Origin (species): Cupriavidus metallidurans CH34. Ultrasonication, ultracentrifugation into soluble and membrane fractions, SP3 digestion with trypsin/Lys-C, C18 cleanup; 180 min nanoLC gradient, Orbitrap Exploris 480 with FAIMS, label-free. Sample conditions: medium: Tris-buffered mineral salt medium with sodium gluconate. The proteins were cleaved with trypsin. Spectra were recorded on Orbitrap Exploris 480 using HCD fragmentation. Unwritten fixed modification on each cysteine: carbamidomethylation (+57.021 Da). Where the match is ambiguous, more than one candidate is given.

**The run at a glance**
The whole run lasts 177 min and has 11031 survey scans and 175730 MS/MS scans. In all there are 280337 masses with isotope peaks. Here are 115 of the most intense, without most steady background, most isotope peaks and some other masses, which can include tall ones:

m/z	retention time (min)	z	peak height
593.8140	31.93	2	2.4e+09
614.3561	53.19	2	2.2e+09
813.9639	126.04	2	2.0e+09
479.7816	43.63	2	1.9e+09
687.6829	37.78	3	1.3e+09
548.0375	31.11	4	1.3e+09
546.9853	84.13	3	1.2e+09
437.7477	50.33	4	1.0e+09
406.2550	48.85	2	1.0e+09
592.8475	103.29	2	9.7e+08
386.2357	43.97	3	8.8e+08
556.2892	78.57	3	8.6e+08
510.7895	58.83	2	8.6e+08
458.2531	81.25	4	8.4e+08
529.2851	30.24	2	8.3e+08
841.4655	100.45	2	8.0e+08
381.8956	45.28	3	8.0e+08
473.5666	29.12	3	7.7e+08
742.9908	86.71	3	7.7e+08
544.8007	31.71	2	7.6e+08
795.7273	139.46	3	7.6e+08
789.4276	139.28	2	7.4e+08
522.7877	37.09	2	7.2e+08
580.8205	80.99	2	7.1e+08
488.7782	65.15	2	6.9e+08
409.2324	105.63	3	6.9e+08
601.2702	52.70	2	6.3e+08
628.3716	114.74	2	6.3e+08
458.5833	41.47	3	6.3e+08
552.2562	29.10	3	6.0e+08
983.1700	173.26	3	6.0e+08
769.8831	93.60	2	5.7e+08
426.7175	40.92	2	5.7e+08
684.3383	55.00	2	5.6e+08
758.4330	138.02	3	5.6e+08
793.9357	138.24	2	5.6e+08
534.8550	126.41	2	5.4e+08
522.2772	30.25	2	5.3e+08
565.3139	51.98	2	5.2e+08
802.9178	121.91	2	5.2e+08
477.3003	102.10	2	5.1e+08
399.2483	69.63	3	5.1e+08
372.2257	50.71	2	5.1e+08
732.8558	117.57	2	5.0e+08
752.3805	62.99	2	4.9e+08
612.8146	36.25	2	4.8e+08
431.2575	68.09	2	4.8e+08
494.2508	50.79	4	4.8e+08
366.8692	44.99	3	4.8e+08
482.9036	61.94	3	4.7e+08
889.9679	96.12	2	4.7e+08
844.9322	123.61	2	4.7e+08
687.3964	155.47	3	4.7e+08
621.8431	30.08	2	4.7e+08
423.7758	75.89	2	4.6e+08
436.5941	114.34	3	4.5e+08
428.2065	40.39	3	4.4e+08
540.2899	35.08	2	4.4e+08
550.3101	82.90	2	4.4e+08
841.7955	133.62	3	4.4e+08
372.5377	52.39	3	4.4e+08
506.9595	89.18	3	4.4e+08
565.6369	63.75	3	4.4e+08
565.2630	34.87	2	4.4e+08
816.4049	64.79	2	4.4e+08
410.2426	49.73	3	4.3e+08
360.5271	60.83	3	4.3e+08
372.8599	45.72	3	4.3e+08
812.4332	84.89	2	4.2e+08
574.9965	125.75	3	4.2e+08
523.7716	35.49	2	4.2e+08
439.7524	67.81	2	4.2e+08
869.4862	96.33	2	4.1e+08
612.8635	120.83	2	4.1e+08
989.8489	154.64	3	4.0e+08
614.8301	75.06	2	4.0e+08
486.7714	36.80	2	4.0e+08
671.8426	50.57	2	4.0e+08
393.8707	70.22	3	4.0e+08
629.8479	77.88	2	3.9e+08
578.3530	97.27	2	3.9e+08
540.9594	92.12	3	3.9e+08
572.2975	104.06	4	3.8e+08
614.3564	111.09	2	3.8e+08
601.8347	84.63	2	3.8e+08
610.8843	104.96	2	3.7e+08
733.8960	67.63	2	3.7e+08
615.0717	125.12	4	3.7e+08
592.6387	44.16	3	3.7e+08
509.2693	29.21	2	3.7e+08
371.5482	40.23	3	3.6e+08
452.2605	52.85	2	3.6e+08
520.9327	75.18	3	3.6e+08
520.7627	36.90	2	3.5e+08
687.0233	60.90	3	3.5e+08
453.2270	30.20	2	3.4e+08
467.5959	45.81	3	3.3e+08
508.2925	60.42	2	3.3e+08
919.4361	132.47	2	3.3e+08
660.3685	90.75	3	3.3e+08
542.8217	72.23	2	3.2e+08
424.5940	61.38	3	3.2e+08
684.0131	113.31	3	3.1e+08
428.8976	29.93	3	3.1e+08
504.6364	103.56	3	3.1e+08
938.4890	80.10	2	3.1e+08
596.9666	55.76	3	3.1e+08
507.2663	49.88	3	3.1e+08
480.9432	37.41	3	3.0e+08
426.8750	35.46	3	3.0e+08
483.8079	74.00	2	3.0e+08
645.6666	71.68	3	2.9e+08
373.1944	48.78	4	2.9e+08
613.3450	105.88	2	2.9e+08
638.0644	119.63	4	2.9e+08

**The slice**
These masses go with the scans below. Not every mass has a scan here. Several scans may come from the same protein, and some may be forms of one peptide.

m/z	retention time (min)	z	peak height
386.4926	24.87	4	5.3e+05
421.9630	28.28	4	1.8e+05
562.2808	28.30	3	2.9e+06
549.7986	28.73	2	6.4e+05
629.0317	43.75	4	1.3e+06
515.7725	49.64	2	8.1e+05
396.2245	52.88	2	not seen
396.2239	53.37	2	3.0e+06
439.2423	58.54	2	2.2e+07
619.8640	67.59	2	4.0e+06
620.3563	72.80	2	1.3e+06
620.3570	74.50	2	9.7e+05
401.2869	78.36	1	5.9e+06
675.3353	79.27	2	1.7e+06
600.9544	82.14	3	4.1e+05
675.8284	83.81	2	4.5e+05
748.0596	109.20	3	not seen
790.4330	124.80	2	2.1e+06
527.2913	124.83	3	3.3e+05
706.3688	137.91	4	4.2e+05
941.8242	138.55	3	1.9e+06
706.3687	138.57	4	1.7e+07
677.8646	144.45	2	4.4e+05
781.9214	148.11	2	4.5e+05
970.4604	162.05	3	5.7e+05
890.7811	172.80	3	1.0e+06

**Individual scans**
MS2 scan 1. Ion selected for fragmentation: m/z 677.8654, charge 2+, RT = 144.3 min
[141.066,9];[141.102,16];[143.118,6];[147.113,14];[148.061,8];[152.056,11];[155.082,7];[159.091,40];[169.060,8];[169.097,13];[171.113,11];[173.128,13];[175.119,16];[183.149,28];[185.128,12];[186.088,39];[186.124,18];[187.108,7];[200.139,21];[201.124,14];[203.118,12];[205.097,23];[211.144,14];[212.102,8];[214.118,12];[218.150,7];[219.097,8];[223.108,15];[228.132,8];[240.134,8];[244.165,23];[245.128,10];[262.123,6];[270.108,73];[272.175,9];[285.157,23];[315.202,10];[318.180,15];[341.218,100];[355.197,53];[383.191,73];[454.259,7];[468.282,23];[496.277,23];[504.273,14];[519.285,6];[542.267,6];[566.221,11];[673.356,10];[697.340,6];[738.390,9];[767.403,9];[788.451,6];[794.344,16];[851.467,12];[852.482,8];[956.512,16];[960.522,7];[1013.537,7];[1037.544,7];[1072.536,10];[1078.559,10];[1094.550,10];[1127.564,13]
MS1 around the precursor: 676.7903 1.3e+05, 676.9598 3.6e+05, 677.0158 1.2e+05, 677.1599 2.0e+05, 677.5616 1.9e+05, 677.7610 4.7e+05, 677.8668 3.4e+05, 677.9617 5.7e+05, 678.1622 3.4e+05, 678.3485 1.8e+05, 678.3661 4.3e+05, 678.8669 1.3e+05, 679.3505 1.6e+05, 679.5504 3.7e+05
Ranked matches:
1) FGLWLSFYPPK	99%
What each peak is:
147.11 → y1
244.17 → y2
341.22 → y3
738.39 → y6
851.47 → y7
1037.54 → y8
205.10 → b2
318.18 → b3
159.09 → imm W

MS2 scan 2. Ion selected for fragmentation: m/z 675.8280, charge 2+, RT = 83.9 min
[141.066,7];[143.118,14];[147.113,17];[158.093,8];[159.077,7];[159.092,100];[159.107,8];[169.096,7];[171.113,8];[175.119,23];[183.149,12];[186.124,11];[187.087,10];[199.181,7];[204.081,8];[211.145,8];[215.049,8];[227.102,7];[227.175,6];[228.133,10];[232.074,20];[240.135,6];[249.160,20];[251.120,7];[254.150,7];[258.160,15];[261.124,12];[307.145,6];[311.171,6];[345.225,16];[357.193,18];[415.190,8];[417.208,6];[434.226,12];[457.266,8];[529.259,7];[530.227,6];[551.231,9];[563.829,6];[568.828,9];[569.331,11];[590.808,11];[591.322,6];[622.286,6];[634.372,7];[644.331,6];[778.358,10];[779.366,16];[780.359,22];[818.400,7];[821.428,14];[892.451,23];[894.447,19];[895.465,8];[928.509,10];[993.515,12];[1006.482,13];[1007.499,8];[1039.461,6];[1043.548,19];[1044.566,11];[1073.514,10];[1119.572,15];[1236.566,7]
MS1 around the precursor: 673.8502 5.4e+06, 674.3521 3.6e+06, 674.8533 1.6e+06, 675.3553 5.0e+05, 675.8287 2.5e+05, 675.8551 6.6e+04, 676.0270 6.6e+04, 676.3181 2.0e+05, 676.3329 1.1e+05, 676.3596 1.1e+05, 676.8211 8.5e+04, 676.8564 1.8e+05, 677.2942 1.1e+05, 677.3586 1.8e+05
Ranked matches:
1) ACLNAFVN[+0.9840]DGLR	90%
What each peak is:
175.12 → y1
345.23 → y3
821.43 → y7
892.45 → y8
1006.48 → y9
1119.57 → y10
232.07 → b2
158.09 → y1-NH3
204.08 → a2

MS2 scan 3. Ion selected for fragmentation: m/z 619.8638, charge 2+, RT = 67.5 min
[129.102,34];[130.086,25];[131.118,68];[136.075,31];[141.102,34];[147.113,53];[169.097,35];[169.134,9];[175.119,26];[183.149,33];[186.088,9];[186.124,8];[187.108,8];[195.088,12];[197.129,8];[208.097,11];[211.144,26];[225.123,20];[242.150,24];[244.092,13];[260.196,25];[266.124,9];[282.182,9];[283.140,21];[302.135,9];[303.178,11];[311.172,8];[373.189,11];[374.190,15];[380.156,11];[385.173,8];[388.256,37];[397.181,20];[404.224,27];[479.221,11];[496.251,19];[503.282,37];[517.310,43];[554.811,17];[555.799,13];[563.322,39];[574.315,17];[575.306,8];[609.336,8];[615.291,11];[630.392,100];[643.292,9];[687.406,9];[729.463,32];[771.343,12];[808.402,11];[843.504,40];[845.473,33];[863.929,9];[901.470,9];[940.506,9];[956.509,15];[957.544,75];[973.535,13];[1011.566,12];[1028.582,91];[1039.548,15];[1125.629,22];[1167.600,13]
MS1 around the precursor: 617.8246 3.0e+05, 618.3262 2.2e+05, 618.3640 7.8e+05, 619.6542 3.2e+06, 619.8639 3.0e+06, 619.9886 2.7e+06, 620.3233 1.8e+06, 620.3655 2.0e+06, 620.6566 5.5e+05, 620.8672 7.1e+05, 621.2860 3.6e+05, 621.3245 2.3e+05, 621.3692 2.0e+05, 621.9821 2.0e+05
Ranked matches:
1) LPANNVLLTGAR	99%
What each peak is:
175.12 → y1
303.18 → y3
404.22 → y4
517.31 → y5
630.39 → y6
729.46 → y7
843.50 → y8
957.54 → y9
1028.58 → y10
1125.63 → y11
563.32 → y11++
211.14 → b2
282.18 → b3
609.34 → b6
1011.57 → y10-NH3
554.81 → y11-NH3++
183.15 → a2
141.10 → int PA-CO
169.10 → int PA
186.09 → int AN
283.14 → int PAN
397.18 → int PANN
496.25 → int PANNV

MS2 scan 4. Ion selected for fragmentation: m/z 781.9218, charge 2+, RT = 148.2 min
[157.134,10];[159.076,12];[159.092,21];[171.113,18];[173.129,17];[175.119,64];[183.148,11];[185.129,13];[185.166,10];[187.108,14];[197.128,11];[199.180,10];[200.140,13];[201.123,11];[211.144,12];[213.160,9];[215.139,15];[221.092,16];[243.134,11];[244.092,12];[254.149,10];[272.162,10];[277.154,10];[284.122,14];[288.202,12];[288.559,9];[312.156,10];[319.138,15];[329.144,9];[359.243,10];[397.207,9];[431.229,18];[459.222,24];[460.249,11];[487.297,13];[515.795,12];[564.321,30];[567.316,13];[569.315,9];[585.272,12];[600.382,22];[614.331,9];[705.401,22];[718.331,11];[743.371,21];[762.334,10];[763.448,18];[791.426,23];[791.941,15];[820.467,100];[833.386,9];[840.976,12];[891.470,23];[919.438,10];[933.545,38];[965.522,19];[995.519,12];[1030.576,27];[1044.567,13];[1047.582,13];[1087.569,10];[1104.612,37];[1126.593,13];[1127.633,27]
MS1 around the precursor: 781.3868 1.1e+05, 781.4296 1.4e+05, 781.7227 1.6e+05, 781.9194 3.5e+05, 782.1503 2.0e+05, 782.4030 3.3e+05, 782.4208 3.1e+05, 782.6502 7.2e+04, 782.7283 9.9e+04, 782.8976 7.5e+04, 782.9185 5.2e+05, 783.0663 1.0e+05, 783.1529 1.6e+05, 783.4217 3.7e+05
Ranked matches:
1) [-17.0265]-QSLFGNIGYLQAIR	99%
What each peak is:
175.12 → y1
288.20 → y2
359.24 → y3
487.30 → y4
600.38 → y5
763.45 → y6
820.47 → y7
933.55 → y8
1047.58 → y9
1104.61 → y10
312.16 → b3
459.22 → b4
743.37 → b7
1030.58 → y9-NH3
515.80 → y9-NH3++
1087.57 → y10-NH3
431.23 → a4
319.14 → int FGN

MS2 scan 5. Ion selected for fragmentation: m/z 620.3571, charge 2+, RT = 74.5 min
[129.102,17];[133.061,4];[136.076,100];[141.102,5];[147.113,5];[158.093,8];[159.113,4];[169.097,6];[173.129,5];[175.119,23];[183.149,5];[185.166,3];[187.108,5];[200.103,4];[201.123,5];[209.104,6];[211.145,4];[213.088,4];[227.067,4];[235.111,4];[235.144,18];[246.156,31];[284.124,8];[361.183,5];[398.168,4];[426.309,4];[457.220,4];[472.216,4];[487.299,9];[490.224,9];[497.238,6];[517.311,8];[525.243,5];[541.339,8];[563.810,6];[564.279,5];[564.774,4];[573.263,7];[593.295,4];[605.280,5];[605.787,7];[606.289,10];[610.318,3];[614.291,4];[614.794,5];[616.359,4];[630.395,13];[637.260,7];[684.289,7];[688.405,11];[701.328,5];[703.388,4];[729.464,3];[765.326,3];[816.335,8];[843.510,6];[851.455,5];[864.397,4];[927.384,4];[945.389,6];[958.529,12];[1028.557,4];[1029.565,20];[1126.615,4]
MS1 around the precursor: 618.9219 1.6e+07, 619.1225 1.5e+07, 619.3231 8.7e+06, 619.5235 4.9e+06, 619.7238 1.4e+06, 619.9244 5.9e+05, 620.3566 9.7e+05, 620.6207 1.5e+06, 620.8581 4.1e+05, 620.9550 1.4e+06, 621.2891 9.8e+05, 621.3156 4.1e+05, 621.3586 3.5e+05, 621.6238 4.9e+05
Relative to scan 3, this peptide measures about 0.99 Da heavier. The peaks in common include that scan's b2, y1, y5, y6, y7 and y8. Shifted by that mass, divided by the ion's charge: scan 3's b6 to 610.32, y9 to 958.53, y10 to 1029.57, y11 to 1126.62, y11++ to 563.81.
Ranked matches:
1) LPAN[+0.9840]NVLLTGAR	98%
What each peak is:
175.12 → y1
246.16 → y2
517.31 → y5
630.40 → y6
729.46 → y7
843.51 → y8
958.53 → y9
1029.57 → y10
1126.62 → y11
563.81 → y11++
211.15 → b2
610.32 → b6
158.09 → y1-NH3
593.30 → b6-NH3
183.15 → a2
284.12 → int PAN[+0.9840]
398.17 → int PAN[+0.9840]N
497.24 → int PAN[+0.9840]NV

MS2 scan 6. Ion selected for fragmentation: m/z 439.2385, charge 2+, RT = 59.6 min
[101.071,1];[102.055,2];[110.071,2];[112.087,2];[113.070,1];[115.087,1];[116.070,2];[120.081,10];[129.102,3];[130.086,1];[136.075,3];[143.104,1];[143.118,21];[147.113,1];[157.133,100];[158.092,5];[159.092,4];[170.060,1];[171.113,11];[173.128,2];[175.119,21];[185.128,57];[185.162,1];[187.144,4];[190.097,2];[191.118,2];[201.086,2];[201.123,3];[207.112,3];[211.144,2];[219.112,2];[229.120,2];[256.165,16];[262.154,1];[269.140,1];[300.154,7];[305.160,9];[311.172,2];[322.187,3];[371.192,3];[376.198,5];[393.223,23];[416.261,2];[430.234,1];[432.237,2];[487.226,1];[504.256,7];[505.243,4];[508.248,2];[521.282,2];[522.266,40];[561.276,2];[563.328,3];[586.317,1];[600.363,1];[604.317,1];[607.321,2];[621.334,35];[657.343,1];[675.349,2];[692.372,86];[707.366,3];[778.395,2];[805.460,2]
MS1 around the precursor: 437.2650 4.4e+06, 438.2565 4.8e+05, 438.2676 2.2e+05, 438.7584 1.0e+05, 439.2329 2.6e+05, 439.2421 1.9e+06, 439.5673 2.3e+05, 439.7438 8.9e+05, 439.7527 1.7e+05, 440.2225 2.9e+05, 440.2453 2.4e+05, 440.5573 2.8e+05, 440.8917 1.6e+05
Ranked matches:
1) VAWQFAR	95%
2) VAWQAFR	5%
What each peak is, taking the likeliest candidate:
175.12 → y1
393.22 → y3
521.28 → y4
707.37 → y5
778.40 → y6
171.11 → b2
158.09 → y1-NH3
376.20 → y3-NH3
504.26 → y4-NH3
143.12 → a2
430.23 → prec-H2O++
101.07 → imm Q
112.09 → imm R-NH3
120.08 → imm F
159.09 → imm W
Probably mixed in: ALAVEAFR/2 at m/z 438.75, with b2 185.13, b3 256.17, y2 322.19, y4 522.27, y5 621.33, y6 692.37, y7 805.46

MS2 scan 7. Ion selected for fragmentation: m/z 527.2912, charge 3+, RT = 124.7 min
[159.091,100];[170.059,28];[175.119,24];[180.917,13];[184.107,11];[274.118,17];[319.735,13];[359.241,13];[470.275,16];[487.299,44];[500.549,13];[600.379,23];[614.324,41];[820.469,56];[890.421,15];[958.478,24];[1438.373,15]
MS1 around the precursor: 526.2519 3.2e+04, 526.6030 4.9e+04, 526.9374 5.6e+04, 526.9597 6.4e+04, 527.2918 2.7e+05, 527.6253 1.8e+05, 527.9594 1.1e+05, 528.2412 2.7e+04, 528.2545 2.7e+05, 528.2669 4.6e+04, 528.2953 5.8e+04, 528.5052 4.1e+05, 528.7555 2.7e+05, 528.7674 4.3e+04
Against scan 4, the neutral mass is about 17.02 Da heavier. Recurring here: scan 4's y1, y3, y4, y5 and y7.
Ranked matches:
1) QSLFGNIGYLQAIR	90%
What each peak is:
175.12 → y1
359.24 → y3
487.30 → y4
600.38 → y5
820.47 → y7
470.28 → y4-NH3

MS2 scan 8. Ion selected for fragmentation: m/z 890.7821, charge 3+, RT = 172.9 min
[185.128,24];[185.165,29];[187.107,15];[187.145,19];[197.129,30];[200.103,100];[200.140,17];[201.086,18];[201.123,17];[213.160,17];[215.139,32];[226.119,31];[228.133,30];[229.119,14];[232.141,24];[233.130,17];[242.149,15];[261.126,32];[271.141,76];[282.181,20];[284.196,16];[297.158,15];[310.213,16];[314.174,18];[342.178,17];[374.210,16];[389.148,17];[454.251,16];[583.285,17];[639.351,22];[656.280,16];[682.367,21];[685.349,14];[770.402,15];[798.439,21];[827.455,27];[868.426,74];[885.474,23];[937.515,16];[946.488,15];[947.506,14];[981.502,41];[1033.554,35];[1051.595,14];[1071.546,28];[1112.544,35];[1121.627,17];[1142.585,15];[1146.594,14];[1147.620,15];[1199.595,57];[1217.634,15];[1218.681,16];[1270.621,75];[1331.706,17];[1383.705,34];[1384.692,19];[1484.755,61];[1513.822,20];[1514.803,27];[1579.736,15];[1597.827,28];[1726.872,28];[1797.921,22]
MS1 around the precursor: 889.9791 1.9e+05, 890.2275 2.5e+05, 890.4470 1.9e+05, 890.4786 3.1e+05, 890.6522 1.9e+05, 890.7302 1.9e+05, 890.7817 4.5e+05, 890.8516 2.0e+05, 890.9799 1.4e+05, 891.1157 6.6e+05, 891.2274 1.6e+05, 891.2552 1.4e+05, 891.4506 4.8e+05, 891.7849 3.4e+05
Ranked matches:
1) AQAAMDATLAEITIASMLGEVEHAAR	99%
What each peak is:
454.25 → y4
583.29 → y5
682.37 → y6
868.43 → y8
981.50 → y9
1112.54 → y10
1199.60 → y11
1270.62 → y12
1383.71 → y13
1484.76 → y14
1597.83 → y15
1726.87 → y16
1797.92 → y17
200.10 → b2
271.14 → b3
342.18 → b4
947.51 → y18-NH3++
185.13 → int LA
187.15 → int TL-CO
197.13 → int TL-H2O
201.09 → int AE
201.12 → int EV-CO
215.14 → int TL
229.12 → int EV
389.15 → int AAMD

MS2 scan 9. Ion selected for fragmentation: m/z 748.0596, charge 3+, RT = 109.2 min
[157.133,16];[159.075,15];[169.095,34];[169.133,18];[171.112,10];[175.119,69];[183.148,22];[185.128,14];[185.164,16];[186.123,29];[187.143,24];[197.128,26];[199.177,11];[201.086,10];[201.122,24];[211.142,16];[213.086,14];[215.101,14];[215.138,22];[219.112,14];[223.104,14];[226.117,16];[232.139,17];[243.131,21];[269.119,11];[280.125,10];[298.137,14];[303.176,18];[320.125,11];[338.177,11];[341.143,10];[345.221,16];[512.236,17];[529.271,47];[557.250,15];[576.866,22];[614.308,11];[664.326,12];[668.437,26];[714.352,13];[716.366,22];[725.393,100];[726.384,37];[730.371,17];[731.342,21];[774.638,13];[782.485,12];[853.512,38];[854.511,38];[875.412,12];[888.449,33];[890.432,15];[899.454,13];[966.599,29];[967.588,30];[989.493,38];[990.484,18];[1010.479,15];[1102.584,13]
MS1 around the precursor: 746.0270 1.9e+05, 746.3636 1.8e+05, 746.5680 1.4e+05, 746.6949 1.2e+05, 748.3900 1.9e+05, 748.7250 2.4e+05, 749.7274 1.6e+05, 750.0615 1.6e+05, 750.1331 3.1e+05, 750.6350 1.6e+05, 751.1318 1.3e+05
Ranked matches: no reliable match

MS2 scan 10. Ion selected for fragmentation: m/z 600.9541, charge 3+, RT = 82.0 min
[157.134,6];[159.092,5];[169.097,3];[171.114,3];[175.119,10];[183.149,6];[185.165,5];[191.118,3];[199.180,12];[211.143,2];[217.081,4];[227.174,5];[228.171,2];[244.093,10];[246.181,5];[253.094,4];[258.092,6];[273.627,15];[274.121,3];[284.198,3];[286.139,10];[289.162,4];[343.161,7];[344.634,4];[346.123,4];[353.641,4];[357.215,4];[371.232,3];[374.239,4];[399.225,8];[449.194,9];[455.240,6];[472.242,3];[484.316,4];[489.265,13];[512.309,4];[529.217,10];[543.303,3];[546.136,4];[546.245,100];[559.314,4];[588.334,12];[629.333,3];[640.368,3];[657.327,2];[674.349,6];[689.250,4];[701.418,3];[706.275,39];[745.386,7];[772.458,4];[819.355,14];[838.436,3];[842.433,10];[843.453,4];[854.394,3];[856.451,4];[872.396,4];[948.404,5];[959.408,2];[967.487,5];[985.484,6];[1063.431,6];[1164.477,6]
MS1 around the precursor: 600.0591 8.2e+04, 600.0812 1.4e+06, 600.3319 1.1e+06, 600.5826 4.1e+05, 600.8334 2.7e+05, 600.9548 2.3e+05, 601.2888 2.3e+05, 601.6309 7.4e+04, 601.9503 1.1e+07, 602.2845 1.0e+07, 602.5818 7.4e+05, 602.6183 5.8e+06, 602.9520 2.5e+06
Ranked matches:
1) WLGHFGCTPADIEAAR	80%
What each peak is:
175.12 → y1
559.31 → y5
674.35 → y6
745.39 → y7
842.43 → y8
472.24 → y9++
959.41 → b8
657.33 → y6-NH3
159.09 → imm W

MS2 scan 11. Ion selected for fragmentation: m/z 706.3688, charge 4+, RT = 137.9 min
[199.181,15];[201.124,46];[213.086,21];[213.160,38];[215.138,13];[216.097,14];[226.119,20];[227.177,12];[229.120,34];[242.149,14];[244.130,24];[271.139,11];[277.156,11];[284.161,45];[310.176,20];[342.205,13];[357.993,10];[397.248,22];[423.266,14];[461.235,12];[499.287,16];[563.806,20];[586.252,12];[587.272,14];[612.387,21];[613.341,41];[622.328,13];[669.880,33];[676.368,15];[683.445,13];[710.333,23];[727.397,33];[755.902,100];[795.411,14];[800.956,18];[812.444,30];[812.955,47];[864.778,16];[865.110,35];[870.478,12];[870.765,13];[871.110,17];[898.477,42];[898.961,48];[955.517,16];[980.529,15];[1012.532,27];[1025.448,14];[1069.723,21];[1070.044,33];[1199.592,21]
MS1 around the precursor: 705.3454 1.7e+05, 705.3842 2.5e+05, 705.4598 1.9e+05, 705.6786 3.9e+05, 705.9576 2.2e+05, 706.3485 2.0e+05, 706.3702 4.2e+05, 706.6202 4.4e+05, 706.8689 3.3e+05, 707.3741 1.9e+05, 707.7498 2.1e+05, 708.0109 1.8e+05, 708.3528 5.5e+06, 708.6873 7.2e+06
Ranked matches:
1) LVEVDKDDLGDLGDIVEQLAQRPER	99%
What each peak is:
499.29 → y8++
563.81 → y9++
613.34 → y10++
669.88 → y11++
727.40 → y12++
755.90 → y13++
812.44 → y14++
898.48 → y16++
1012.53 → y18++
1070.04 → y19++
870.77 → y23+++
213.16 → b2
342.21 → b3
1199.59 → b11
980.53 → y8-NH3
423.27 → b4-H2O
201.12 → int VE-CO
229.12 → int VE
242.15 → int QL
244.13 → int DK

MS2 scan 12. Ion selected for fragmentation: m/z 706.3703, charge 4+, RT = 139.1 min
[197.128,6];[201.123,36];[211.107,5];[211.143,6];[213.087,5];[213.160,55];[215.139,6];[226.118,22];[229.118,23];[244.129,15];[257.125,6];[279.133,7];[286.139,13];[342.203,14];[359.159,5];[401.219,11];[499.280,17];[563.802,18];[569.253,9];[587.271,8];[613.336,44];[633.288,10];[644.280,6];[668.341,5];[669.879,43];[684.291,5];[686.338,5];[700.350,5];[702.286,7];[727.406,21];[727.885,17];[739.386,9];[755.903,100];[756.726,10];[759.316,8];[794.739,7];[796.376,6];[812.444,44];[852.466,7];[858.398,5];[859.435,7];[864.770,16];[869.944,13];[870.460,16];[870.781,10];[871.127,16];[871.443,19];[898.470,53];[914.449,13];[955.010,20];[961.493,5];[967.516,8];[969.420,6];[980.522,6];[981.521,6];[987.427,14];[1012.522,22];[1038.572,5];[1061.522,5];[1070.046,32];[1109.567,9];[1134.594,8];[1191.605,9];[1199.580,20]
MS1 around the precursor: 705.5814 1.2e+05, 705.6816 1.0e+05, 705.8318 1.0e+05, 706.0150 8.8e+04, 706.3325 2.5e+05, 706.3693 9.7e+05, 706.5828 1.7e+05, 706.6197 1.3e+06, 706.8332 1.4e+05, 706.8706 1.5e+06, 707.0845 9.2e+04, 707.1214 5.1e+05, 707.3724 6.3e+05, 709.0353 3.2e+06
The same precursor as scan 11. The peaks in common include scan 11's y10++, y11++, y13++, y14++, y16++, y18++, y19++ and y23+++.
Ranked matches:
1) LVEVDKDDLGDLGDIVEQLAQRPER	99%
What each peak is:
401.22 → y3
499.28 → y8++
563.80 → y9++
613.34 → y10++
669.88 → y11++
755.90 → y13++
812.44 → y14++
898.47 → y16++
955.01 → y17++
1012.52 → y18++
1070.05 → y19++
1191.61 → y21++
794.74 → y21+++
870.78 → y23+++
213.16 → b2
342.20 → b3
914.45 → b8
1199.58 → b11
668.34 → y5-NH3
739.39 → y6-NH3
852.47 → y7-NH3
980.52 → y8-NH3
1109.57 → y9-NH3
1061.52 → y19-NH3++
201.12 → int VE-CO
211.11 → int VE-H2O
229.12 → int VE
244.13 → int DK
286.14 → int DLG
359.16 → int DKD
981.52 → y8-NH3 iso1

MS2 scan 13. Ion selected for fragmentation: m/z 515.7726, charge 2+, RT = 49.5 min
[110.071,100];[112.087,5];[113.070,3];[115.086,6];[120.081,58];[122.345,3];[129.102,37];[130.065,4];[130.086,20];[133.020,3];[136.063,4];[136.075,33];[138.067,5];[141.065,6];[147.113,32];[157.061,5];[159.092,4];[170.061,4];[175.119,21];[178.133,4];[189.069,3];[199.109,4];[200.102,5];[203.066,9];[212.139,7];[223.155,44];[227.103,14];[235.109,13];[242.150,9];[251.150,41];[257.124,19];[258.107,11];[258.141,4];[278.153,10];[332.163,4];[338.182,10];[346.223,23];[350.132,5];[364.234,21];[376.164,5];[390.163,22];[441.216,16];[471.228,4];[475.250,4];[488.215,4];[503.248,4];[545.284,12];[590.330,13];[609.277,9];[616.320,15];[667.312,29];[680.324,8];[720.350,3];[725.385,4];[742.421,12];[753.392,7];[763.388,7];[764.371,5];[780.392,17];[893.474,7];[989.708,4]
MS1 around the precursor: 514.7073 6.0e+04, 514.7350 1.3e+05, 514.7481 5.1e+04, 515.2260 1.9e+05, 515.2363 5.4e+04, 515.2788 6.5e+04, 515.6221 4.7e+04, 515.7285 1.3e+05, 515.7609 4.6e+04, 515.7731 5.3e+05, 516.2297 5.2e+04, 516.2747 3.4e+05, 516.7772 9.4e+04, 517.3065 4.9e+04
Ranked matches:
1) HLLPEYMK	99%
What each peak is:
147.11 → y1
278.15 → y2
441.22 → y3
667.31 → y5
780.39 → y6
893.47 → y7
251.15 → b2
364.23 → b3
590.33 → b5
753.39 → b6
129.10 → y1-H2O
130.09 → y1-NH3
346.22 → b3-H2O
223.16 → a2
199.11 → int PE-CO
227.10 → int PE
390.16 → int PEY
503.25 → int LPEY
110.07 → imm H
136.08 → imm Y

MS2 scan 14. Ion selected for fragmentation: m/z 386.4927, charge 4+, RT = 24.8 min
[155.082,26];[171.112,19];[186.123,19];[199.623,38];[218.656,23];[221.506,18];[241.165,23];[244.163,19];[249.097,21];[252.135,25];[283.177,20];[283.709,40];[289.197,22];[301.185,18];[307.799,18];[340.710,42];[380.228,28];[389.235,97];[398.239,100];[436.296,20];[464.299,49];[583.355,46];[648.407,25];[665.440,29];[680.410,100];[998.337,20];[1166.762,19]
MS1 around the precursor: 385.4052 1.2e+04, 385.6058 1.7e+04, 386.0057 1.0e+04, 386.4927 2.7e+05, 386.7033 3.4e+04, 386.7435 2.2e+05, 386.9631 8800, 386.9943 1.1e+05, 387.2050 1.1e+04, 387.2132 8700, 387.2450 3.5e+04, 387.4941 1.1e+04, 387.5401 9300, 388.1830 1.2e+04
Ranked matches:
1) KRPVIATPPGKPGPK	99%
What each peak is:
244.16 → y2
301.19 → y3
398.24 → y4
199.62 → y4++
583.36 → y6
680.41 → y7
340.71 → y7++
389.24 → y8++
241.17 → b4++
665.44 → b6
283.18 → y3-H2O
380.23 → y4-H2O
464.30 → b4-NH3
289.20 → b5-NH3++
648.41 → b6-NH3
155.08 → int PG
186.12 → int GK
252.14 → int PPG

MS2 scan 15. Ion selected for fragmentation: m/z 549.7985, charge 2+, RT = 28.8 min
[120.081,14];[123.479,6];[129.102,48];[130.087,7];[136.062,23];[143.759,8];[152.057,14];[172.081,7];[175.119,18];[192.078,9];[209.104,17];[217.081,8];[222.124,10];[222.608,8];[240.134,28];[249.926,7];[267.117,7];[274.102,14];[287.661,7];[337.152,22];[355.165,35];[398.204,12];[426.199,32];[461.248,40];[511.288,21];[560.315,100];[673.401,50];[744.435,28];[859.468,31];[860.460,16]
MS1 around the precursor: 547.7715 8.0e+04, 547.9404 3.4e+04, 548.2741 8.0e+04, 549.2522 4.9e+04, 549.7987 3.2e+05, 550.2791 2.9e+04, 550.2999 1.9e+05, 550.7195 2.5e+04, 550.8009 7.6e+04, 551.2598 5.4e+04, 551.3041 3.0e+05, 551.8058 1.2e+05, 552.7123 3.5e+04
Ranked matches:
1) [-17.0265]-QKDAIVANTR	99%
What each peak is:
175.12 → y1
461.25 → y4
560.32 → y5
673.40 → y6
744.44 → y7
859.47 → y8
240.13 → b2
355.17 → b3
426.20 → b4
222.12 → b2-H2O
337.15 → b3-H2O
398.20 → a4

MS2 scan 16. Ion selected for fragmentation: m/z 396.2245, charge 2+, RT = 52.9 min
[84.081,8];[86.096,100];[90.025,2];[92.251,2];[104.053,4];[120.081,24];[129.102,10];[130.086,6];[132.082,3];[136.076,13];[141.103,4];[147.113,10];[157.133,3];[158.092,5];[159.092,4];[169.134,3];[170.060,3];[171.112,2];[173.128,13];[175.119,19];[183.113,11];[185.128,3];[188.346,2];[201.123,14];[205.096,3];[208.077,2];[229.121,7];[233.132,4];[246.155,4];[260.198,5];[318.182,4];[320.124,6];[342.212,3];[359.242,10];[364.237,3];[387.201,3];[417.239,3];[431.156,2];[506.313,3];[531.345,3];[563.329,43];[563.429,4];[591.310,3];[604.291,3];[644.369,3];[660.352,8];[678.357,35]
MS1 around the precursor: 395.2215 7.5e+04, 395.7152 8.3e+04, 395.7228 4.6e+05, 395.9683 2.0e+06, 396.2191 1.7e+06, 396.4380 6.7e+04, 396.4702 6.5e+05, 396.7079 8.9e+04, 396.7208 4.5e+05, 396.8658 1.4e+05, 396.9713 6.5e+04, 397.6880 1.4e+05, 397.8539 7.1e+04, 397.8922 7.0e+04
Ranked matches:
1) LDGFLAR	60%
2) LDGFIAR	40%
What each peak is, taking the likeliest candidate:
175.12 → y1
246.16 → y2
359.24 → y3
506.31 → y4
563.33 → y5
678.36 → y6
229.12 → b2
158.09 → y1-NH3
342.21 → y3-NH3
660.35 → y6-H2O
201.12 → a2
157.13 → int LA-CO
185.13 → int LA
205.10 → int GF
318.18 → int GFL
320.12 → int DGF
86.10 → imm L/I
120.08 → imm F

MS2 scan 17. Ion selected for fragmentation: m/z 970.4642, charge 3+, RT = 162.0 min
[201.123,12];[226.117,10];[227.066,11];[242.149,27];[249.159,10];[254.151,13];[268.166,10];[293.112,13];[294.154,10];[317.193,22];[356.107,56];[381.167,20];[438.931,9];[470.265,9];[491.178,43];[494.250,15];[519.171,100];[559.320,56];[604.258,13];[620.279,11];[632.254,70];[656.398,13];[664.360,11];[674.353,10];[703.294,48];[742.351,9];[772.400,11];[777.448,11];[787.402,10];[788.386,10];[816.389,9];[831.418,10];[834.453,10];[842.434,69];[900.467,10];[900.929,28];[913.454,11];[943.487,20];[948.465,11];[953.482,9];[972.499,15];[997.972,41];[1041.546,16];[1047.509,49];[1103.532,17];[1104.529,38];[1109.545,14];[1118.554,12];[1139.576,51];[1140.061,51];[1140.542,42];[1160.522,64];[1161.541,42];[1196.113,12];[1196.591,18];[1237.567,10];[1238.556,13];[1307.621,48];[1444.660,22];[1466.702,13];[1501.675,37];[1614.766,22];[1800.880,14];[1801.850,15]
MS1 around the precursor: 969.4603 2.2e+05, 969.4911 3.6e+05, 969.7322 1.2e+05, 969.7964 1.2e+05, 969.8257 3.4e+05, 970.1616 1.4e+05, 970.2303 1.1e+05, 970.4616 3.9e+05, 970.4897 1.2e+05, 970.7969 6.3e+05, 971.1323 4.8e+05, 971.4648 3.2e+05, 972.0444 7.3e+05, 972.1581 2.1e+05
Ranked matches:
1) [-17.0265]-QDEYLAIVGHWLGHFGCTPADIEAAR	99%
What each peak is:
317.19 → y3
559.32 → y5
674.35 → y6
842.43 → y8
943.49 → y9
1103.53 → y10
1160.52 → y11
1307.62 → y12
1444.66 → y13
1501.68 → y14
1614.77 → y15
1800.88 → y16
900.93 → y16++
997.97 → y18++
1047.51 → y19++
1139.58 → y21++
1196.11 → y22++
227.07 → b2
356.11 → b3
519.17 → b4
632.25 → b5
703.29 → b6
816.39 → b7
1109.55 → b10
742.35 → y14-H2O++
491.18 → a4
604.26 → a5
788.39 → a7
293.11 → int EY
294.15 → int VGH
381.17 → int GHW
494.25 → int GHWL

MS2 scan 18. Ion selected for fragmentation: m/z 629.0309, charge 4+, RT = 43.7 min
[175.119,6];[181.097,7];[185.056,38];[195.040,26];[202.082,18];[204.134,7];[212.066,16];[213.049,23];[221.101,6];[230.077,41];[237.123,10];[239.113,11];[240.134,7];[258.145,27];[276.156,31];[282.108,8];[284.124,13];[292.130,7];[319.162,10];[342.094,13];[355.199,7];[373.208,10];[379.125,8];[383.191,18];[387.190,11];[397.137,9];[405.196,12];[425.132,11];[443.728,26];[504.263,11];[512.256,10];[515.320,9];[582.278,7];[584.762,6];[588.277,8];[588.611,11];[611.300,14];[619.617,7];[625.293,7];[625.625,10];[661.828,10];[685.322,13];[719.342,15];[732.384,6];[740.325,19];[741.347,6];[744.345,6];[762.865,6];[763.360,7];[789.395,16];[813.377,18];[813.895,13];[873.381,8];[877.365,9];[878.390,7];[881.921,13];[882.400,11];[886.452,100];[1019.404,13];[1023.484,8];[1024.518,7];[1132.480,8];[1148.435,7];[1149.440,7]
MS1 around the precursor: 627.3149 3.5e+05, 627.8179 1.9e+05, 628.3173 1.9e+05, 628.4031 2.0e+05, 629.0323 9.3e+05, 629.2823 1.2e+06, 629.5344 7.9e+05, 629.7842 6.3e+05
Ranked matches:
1) DNETYQHTSDGEIHPGEVVEEK	99%
What each peak is:
276.16 → y2
405.20 → y3
504.26 → y4
732.38 → y6
789.40 → y7
886.45 → y8
443.73 → y8++
512.26 → y9++
661.83 → y12++
719.34 → y13++
762.87 → y14++
813.38 → y15++
881.92 → y16++
588.28 → y16+++
685.32 → y18+++
230.08 → b2
258.15 → y2-H2O
387.19 → y3-H2O
212.07 → b2-H2O
213.05 → b2-NH3
342.09 → b3-NH3
202.08 → a2
221.10 → int HT-H2O
239.11 → int HT
284.12 → int PGE
292.13 → int YQ
383.19 → int PGEV
611.30 → int PGEVVE
588.61 → y16+++ iso1

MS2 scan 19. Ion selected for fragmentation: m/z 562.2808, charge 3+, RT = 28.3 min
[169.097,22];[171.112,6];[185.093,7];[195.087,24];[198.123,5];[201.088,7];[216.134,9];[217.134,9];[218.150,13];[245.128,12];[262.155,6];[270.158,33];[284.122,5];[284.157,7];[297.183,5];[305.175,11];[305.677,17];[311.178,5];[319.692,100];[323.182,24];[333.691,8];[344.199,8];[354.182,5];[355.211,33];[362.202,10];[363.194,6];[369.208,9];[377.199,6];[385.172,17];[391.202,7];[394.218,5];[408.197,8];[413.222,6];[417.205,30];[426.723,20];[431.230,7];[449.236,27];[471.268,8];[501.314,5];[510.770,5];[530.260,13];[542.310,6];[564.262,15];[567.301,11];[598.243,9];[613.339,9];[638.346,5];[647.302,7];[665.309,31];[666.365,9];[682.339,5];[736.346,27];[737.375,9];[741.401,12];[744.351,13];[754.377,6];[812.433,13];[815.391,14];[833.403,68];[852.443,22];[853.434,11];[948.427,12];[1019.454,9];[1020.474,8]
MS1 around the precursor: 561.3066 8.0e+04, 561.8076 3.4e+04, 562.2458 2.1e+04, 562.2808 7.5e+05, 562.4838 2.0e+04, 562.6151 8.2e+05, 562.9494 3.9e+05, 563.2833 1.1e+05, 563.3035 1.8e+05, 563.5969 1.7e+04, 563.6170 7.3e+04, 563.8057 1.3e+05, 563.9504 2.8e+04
Ranked matches:
1) HGKPFVADPATDSGSKA	99%
What each peak is:
218.15 → y2
362.20 → y4
449.24 → y5
564.26 → y6
665.31 → y7
736.35 → y8
833.40 → y9
417.21 → y9++
948.43 → y10
1019.45 → y11
195.09 → b2
323.18 → b3
567.30 → b5
284.16 → b5++
666.37 → b6
333.69 → b6++
369.21 → b7++
852.44 → b8
426.72 → b8++
510.77 → b10++
344.20 → y4-H2O
431.23 → y5-H2O
647.30 → y7-H2O
815.39 → y9-H2O
408.20 → y9-H2O++
737.38 → y15-NH3++
305.18 → b3-H2O
169.10 → int PA
171.11 → int VA
198.12 → int SK-H2O
216.13 → int SK
217.13 → int PF-CO
245.13 → int PF
284.12 → int ADP
385.17 → int DPAT
530.26 → int PFVAD

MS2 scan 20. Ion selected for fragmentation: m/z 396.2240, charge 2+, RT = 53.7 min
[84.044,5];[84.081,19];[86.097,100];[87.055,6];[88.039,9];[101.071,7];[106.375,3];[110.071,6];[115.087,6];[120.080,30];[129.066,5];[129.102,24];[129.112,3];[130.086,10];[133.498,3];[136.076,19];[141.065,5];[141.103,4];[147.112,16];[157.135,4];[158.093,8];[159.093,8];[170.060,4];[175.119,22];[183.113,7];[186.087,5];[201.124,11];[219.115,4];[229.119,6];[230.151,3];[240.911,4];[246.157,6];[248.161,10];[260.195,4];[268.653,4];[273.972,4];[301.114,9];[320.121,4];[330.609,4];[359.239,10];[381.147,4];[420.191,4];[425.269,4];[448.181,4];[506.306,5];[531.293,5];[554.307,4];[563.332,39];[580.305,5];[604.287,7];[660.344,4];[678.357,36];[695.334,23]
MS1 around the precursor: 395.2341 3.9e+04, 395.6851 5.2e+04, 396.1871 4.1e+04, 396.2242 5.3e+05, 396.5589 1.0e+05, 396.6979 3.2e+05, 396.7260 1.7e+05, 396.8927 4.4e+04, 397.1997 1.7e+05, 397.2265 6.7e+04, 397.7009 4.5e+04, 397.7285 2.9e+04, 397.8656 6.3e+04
Ranked matches:
1) LDGFLAR	60%
2) LDGFIAR	40%
What each peak is, taking the likeliest candidate:
175.12 → y1
246.16 → y2
359.24 → y3
506.31 → y4
563.33 → y5
678.36 → y6
229.12 → b2
158.09 → y1-NH3
660.34 → y6-H2O
201.12 → a2
86.10 → imm L/I
88.04 → imm D
120.08 → imm F
129.11 → imm R

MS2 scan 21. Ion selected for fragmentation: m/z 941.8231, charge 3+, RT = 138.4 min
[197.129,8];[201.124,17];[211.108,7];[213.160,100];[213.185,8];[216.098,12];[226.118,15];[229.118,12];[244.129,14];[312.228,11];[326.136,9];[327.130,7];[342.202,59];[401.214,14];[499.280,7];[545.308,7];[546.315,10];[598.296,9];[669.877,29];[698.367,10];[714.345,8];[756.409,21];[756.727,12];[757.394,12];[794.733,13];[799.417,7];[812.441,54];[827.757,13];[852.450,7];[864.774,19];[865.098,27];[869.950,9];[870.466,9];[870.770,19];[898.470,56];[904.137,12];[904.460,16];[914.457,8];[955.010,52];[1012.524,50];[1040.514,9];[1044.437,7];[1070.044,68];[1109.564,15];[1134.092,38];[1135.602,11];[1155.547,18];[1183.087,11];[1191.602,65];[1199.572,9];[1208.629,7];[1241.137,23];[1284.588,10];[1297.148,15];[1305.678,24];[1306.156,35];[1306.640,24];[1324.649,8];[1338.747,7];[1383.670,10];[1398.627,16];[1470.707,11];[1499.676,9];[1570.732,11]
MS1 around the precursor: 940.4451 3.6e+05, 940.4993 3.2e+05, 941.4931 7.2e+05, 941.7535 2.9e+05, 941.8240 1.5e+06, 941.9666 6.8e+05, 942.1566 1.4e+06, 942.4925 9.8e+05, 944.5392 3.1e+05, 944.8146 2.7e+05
Ranked matches:
1) LVEVDKDDLGDLGDIVEQLAQRPER with an M+1 precursor	99%
What each peak is:
401.21 → y3
756.41 → y6
499.28 → y8++
1338.75 → y11
669.88 → y11++
812.44 → y14++
869.95 → y15++
898.47 → y16++
955.01 → y17++
1012.52 → y18++
1070.04 → y19++
1134.09 → y20++
1191.60 → y21++
1241.14 → y22++
827.76 → y22+++
870.77 → y23+++
213.16 → b2
342.20 → b3
799.42 → b7
914.46 → b8
1199.57 → b11
1324.65 → b24++
1109.56 → y9-NH3
1208.63 → y10-NH3
1183.09 → y21-NH3++
1297.15 → y23-NH3++
904.46 → b17-H2O++
201.12 → int VE-CO
211.11 → int VE-H2O
229.12 → int VE
244.13 → int DK

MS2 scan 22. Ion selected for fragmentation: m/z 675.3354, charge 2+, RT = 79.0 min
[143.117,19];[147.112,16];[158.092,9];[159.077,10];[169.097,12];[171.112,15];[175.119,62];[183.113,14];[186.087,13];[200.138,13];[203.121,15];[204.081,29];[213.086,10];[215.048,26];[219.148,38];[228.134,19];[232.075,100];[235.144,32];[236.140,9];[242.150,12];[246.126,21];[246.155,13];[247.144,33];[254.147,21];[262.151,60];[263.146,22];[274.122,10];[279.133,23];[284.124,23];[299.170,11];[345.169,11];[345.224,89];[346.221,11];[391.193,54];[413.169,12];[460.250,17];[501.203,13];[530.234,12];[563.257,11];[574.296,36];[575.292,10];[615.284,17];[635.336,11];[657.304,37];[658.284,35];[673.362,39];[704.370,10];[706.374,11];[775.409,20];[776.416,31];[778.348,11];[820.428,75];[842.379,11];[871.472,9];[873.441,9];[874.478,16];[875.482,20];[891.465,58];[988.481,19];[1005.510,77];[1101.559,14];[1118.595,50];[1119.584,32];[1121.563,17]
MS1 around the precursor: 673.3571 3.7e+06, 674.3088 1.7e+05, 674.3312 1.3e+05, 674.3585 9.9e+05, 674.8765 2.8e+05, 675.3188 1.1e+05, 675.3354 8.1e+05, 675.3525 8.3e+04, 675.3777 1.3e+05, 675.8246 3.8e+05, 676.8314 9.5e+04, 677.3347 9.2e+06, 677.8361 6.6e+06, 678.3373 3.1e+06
Against scan 2, the neutral mass is about 0.99 Da lighter. Recurring here: that scan's b2, y1 and y3. Shifted by that mass: scan 2's y7 to 820.43, y8 to 891.47, y9 to 1005.51, y10 to 1118.60.
Ranked matches:
1) ACLNAFVNDGLR	99%
What each peak is:
175.12 → y1
345.22 → y3
460.25 → y4
574.30 → y5
673.36 → y6
820.43 → y7
891.47 → y8
1005.51 → y9
1118.60 → y10
232.08 → b2
530.23 → b5
158.09 → y1-NH3
988.48 → y9-NH3
1101.56 → y10-NH3
204.08 → a2
143.12 → int GL-CO
171.11 → int GL
186.09 → int NA
200.14 → int LN-CO
219.15 → int FV-CO
228.13 → int LN
246.13 → int CL-CO
247.14 → int FV
274.12 → int CL
299.17 → int LNA

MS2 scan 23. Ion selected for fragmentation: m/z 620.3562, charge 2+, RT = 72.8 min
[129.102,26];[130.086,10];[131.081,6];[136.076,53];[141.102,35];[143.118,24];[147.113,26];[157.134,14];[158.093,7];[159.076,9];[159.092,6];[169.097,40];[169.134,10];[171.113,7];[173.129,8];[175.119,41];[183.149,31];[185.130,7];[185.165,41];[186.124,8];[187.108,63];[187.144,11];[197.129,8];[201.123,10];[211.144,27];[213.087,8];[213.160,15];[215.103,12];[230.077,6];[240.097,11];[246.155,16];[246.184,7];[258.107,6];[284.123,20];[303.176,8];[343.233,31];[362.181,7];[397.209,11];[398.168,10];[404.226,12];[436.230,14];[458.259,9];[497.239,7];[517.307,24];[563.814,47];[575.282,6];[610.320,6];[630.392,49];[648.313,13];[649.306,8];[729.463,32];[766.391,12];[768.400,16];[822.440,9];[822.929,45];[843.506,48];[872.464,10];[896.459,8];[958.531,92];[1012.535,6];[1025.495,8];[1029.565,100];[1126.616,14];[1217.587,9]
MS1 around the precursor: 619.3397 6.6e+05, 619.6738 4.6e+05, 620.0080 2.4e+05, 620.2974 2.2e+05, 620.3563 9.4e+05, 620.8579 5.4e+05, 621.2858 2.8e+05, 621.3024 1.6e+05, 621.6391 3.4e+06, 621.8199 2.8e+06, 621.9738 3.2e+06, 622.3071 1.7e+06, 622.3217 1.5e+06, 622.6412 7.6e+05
Same precursor as scan 5, but 2 min earlier. Recurring here: that scan's y5, y6, y7, y8, y9, y10, y11 and y11++.
Ranked matches:
1) LPAN[+0.9840]NVLLTGAR	99%
What each peak is:
175.12 → y1
246.16 → y2
303.18 → y3
404.23 → y4
517.31 → y5
630.39 → y6
729.46 → y7
843.51 → y8
958.53 → y9
1029.57 → y10
1126.62 → y11
563.81 → y11++
211.14 → b2
397.21 → b4
610.32 → b6
158.09 → y1-NH3
1012.54 → y10-NH3
183.15 → a2
131.08 → int TG-CO
141.10 → int PA-CO
159.08 → int TG
169.10 → int PA
185.17 → int VL-CO
213.16 → int VL
230.08 → int N[+0.9840]N
284.12 → int PAN[+0.9840]
398.17 → int PAN[+0.9840]N

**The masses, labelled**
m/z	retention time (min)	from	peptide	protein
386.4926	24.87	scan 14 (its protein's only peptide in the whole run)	KRPVIATPPGKPGPK	Outer membrane biogenesis protein (YhjG-like) (Q1LK09) (rests on one peptide)
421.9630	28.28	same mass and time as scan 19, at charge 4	HGKPFVADPATDSGSKA	AAA+ ATPase domain-containing protein (Q1LIN8)
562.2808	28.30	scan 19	HGKPFVADPATDSGSKA	AAA+ ATPase domain-containing protein (Q1LIN8)
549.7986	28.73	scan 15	[-17.0265]-QKDAIVANTR	AAA+ ATPase domain-containing protein (Q1LIN8)
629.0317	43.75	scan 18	DNETYQHTSDGEIHPGEVVEEK	AAA+ ATPase domain-containing protein (Q1LIN8)
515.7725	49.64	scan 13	HLLPEYMK	AAA+ ATPase domain-containing protein (Q1LIN8)
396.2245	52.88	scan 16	LDGFLAR (I or L uncertain)	AAA+ ATPase domain-containing protein (Q1LIN8)
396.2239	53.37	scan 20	LDGFLAR (I or L uncertain)	AAA+ ATPase domain-containing protein (Q1LIN8)
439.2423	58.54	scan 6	VAWQFAR	AAA+ ATPase domain-containing protein (Q1LIN8)
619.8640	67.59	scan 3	LPANNVLLTGAR	AAA+ ATPase domain-containing protein (Q1LIN8)
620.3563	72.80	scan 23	LPAN[+0.9840]NVLLTGAR	AAA+ ATPase domain-containing protein (Q1LIN8)
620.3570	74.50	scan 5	LPAN[+0.9840]NVLLTGAR	AAA+ ATPase domain-containing protein (Q1LIN8)
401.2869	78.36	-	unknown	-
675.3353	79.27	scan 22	ACLNAFVNDGLR	AAA+ ATPase domain-containing protein (Q1LIN8)
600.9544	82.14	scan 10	WLGHFGCTPADIEAAR (uncertain)	AAA+ ATPase domain-containing protein (Q1LIN8), if the peptide is right
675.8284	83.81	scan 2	ACLNAFVN[+0.9840]DGLR	AAA+ ATPase domain-containing protein (Q1LIN8)
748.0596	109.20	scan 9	unknown	-
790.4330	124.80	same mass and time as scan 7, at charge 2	QSLFGNIGYLQAIR	AAA+ ATPase domain-containing protein (Q1LIN8)
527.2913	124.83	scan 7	QSLFGNIGYLQAIR	AAA+ ATPase domain-containing protein (Q1LIN8)
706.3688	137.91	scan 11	LVEVDKDDLGDLGDIVEQLAQRPER	AAA+ ATPase domain-containing protein (Q1LIN8)
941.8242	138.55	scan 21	LVEVDKDDLGDLGDIVEQLAQRPER with an M+1 precursor	AAA+ ATPase domain-containing protein (Q1LIN8)
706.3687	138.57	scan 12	LVEVDKDDLGDLGDIVEQLAQRPER	AAA+ ATPase domain-containing protein (Q1LIN8)
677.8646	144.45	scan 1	FGLWLSFYPPK	AAA+ ATPase domain-containing protein (Q1LIN8)
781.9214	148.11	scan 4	[-17.0265]-QSLFGNIGYLQAIR	AAA+ ATPase domain-containing protein (Q1LIN8)
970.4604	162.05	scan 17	[-17.0265]-QDEYLAIVGHWLGHFGCTPADIEAAR	AAA+ ATPase domain-containing protein (Q1LIN8)
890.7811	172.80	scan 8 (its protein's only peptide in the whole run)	AQAAMDATLAEITIASMLGEVEHAAR	Transcriptional regulator, BadM/Rrf2 family (Q1LLK4) (rests on one peptide)

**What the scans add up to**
- Scans 1, 2, 3, 4, 5, 6, 7, 11, 12, 13, 15, 16, 17, 18, 19, 20, 21, 22 and 23: 12 peptides of AAA+ ATPase domain-containing protein (Rmet_3116, Q1LIN8). These scans cover residues 8-14, 40-53, 69-78, 84-95, 105-141, 186-215, 222-258, 275-281 and 287-303 of its 303 residues. Scan 10 may belong here too.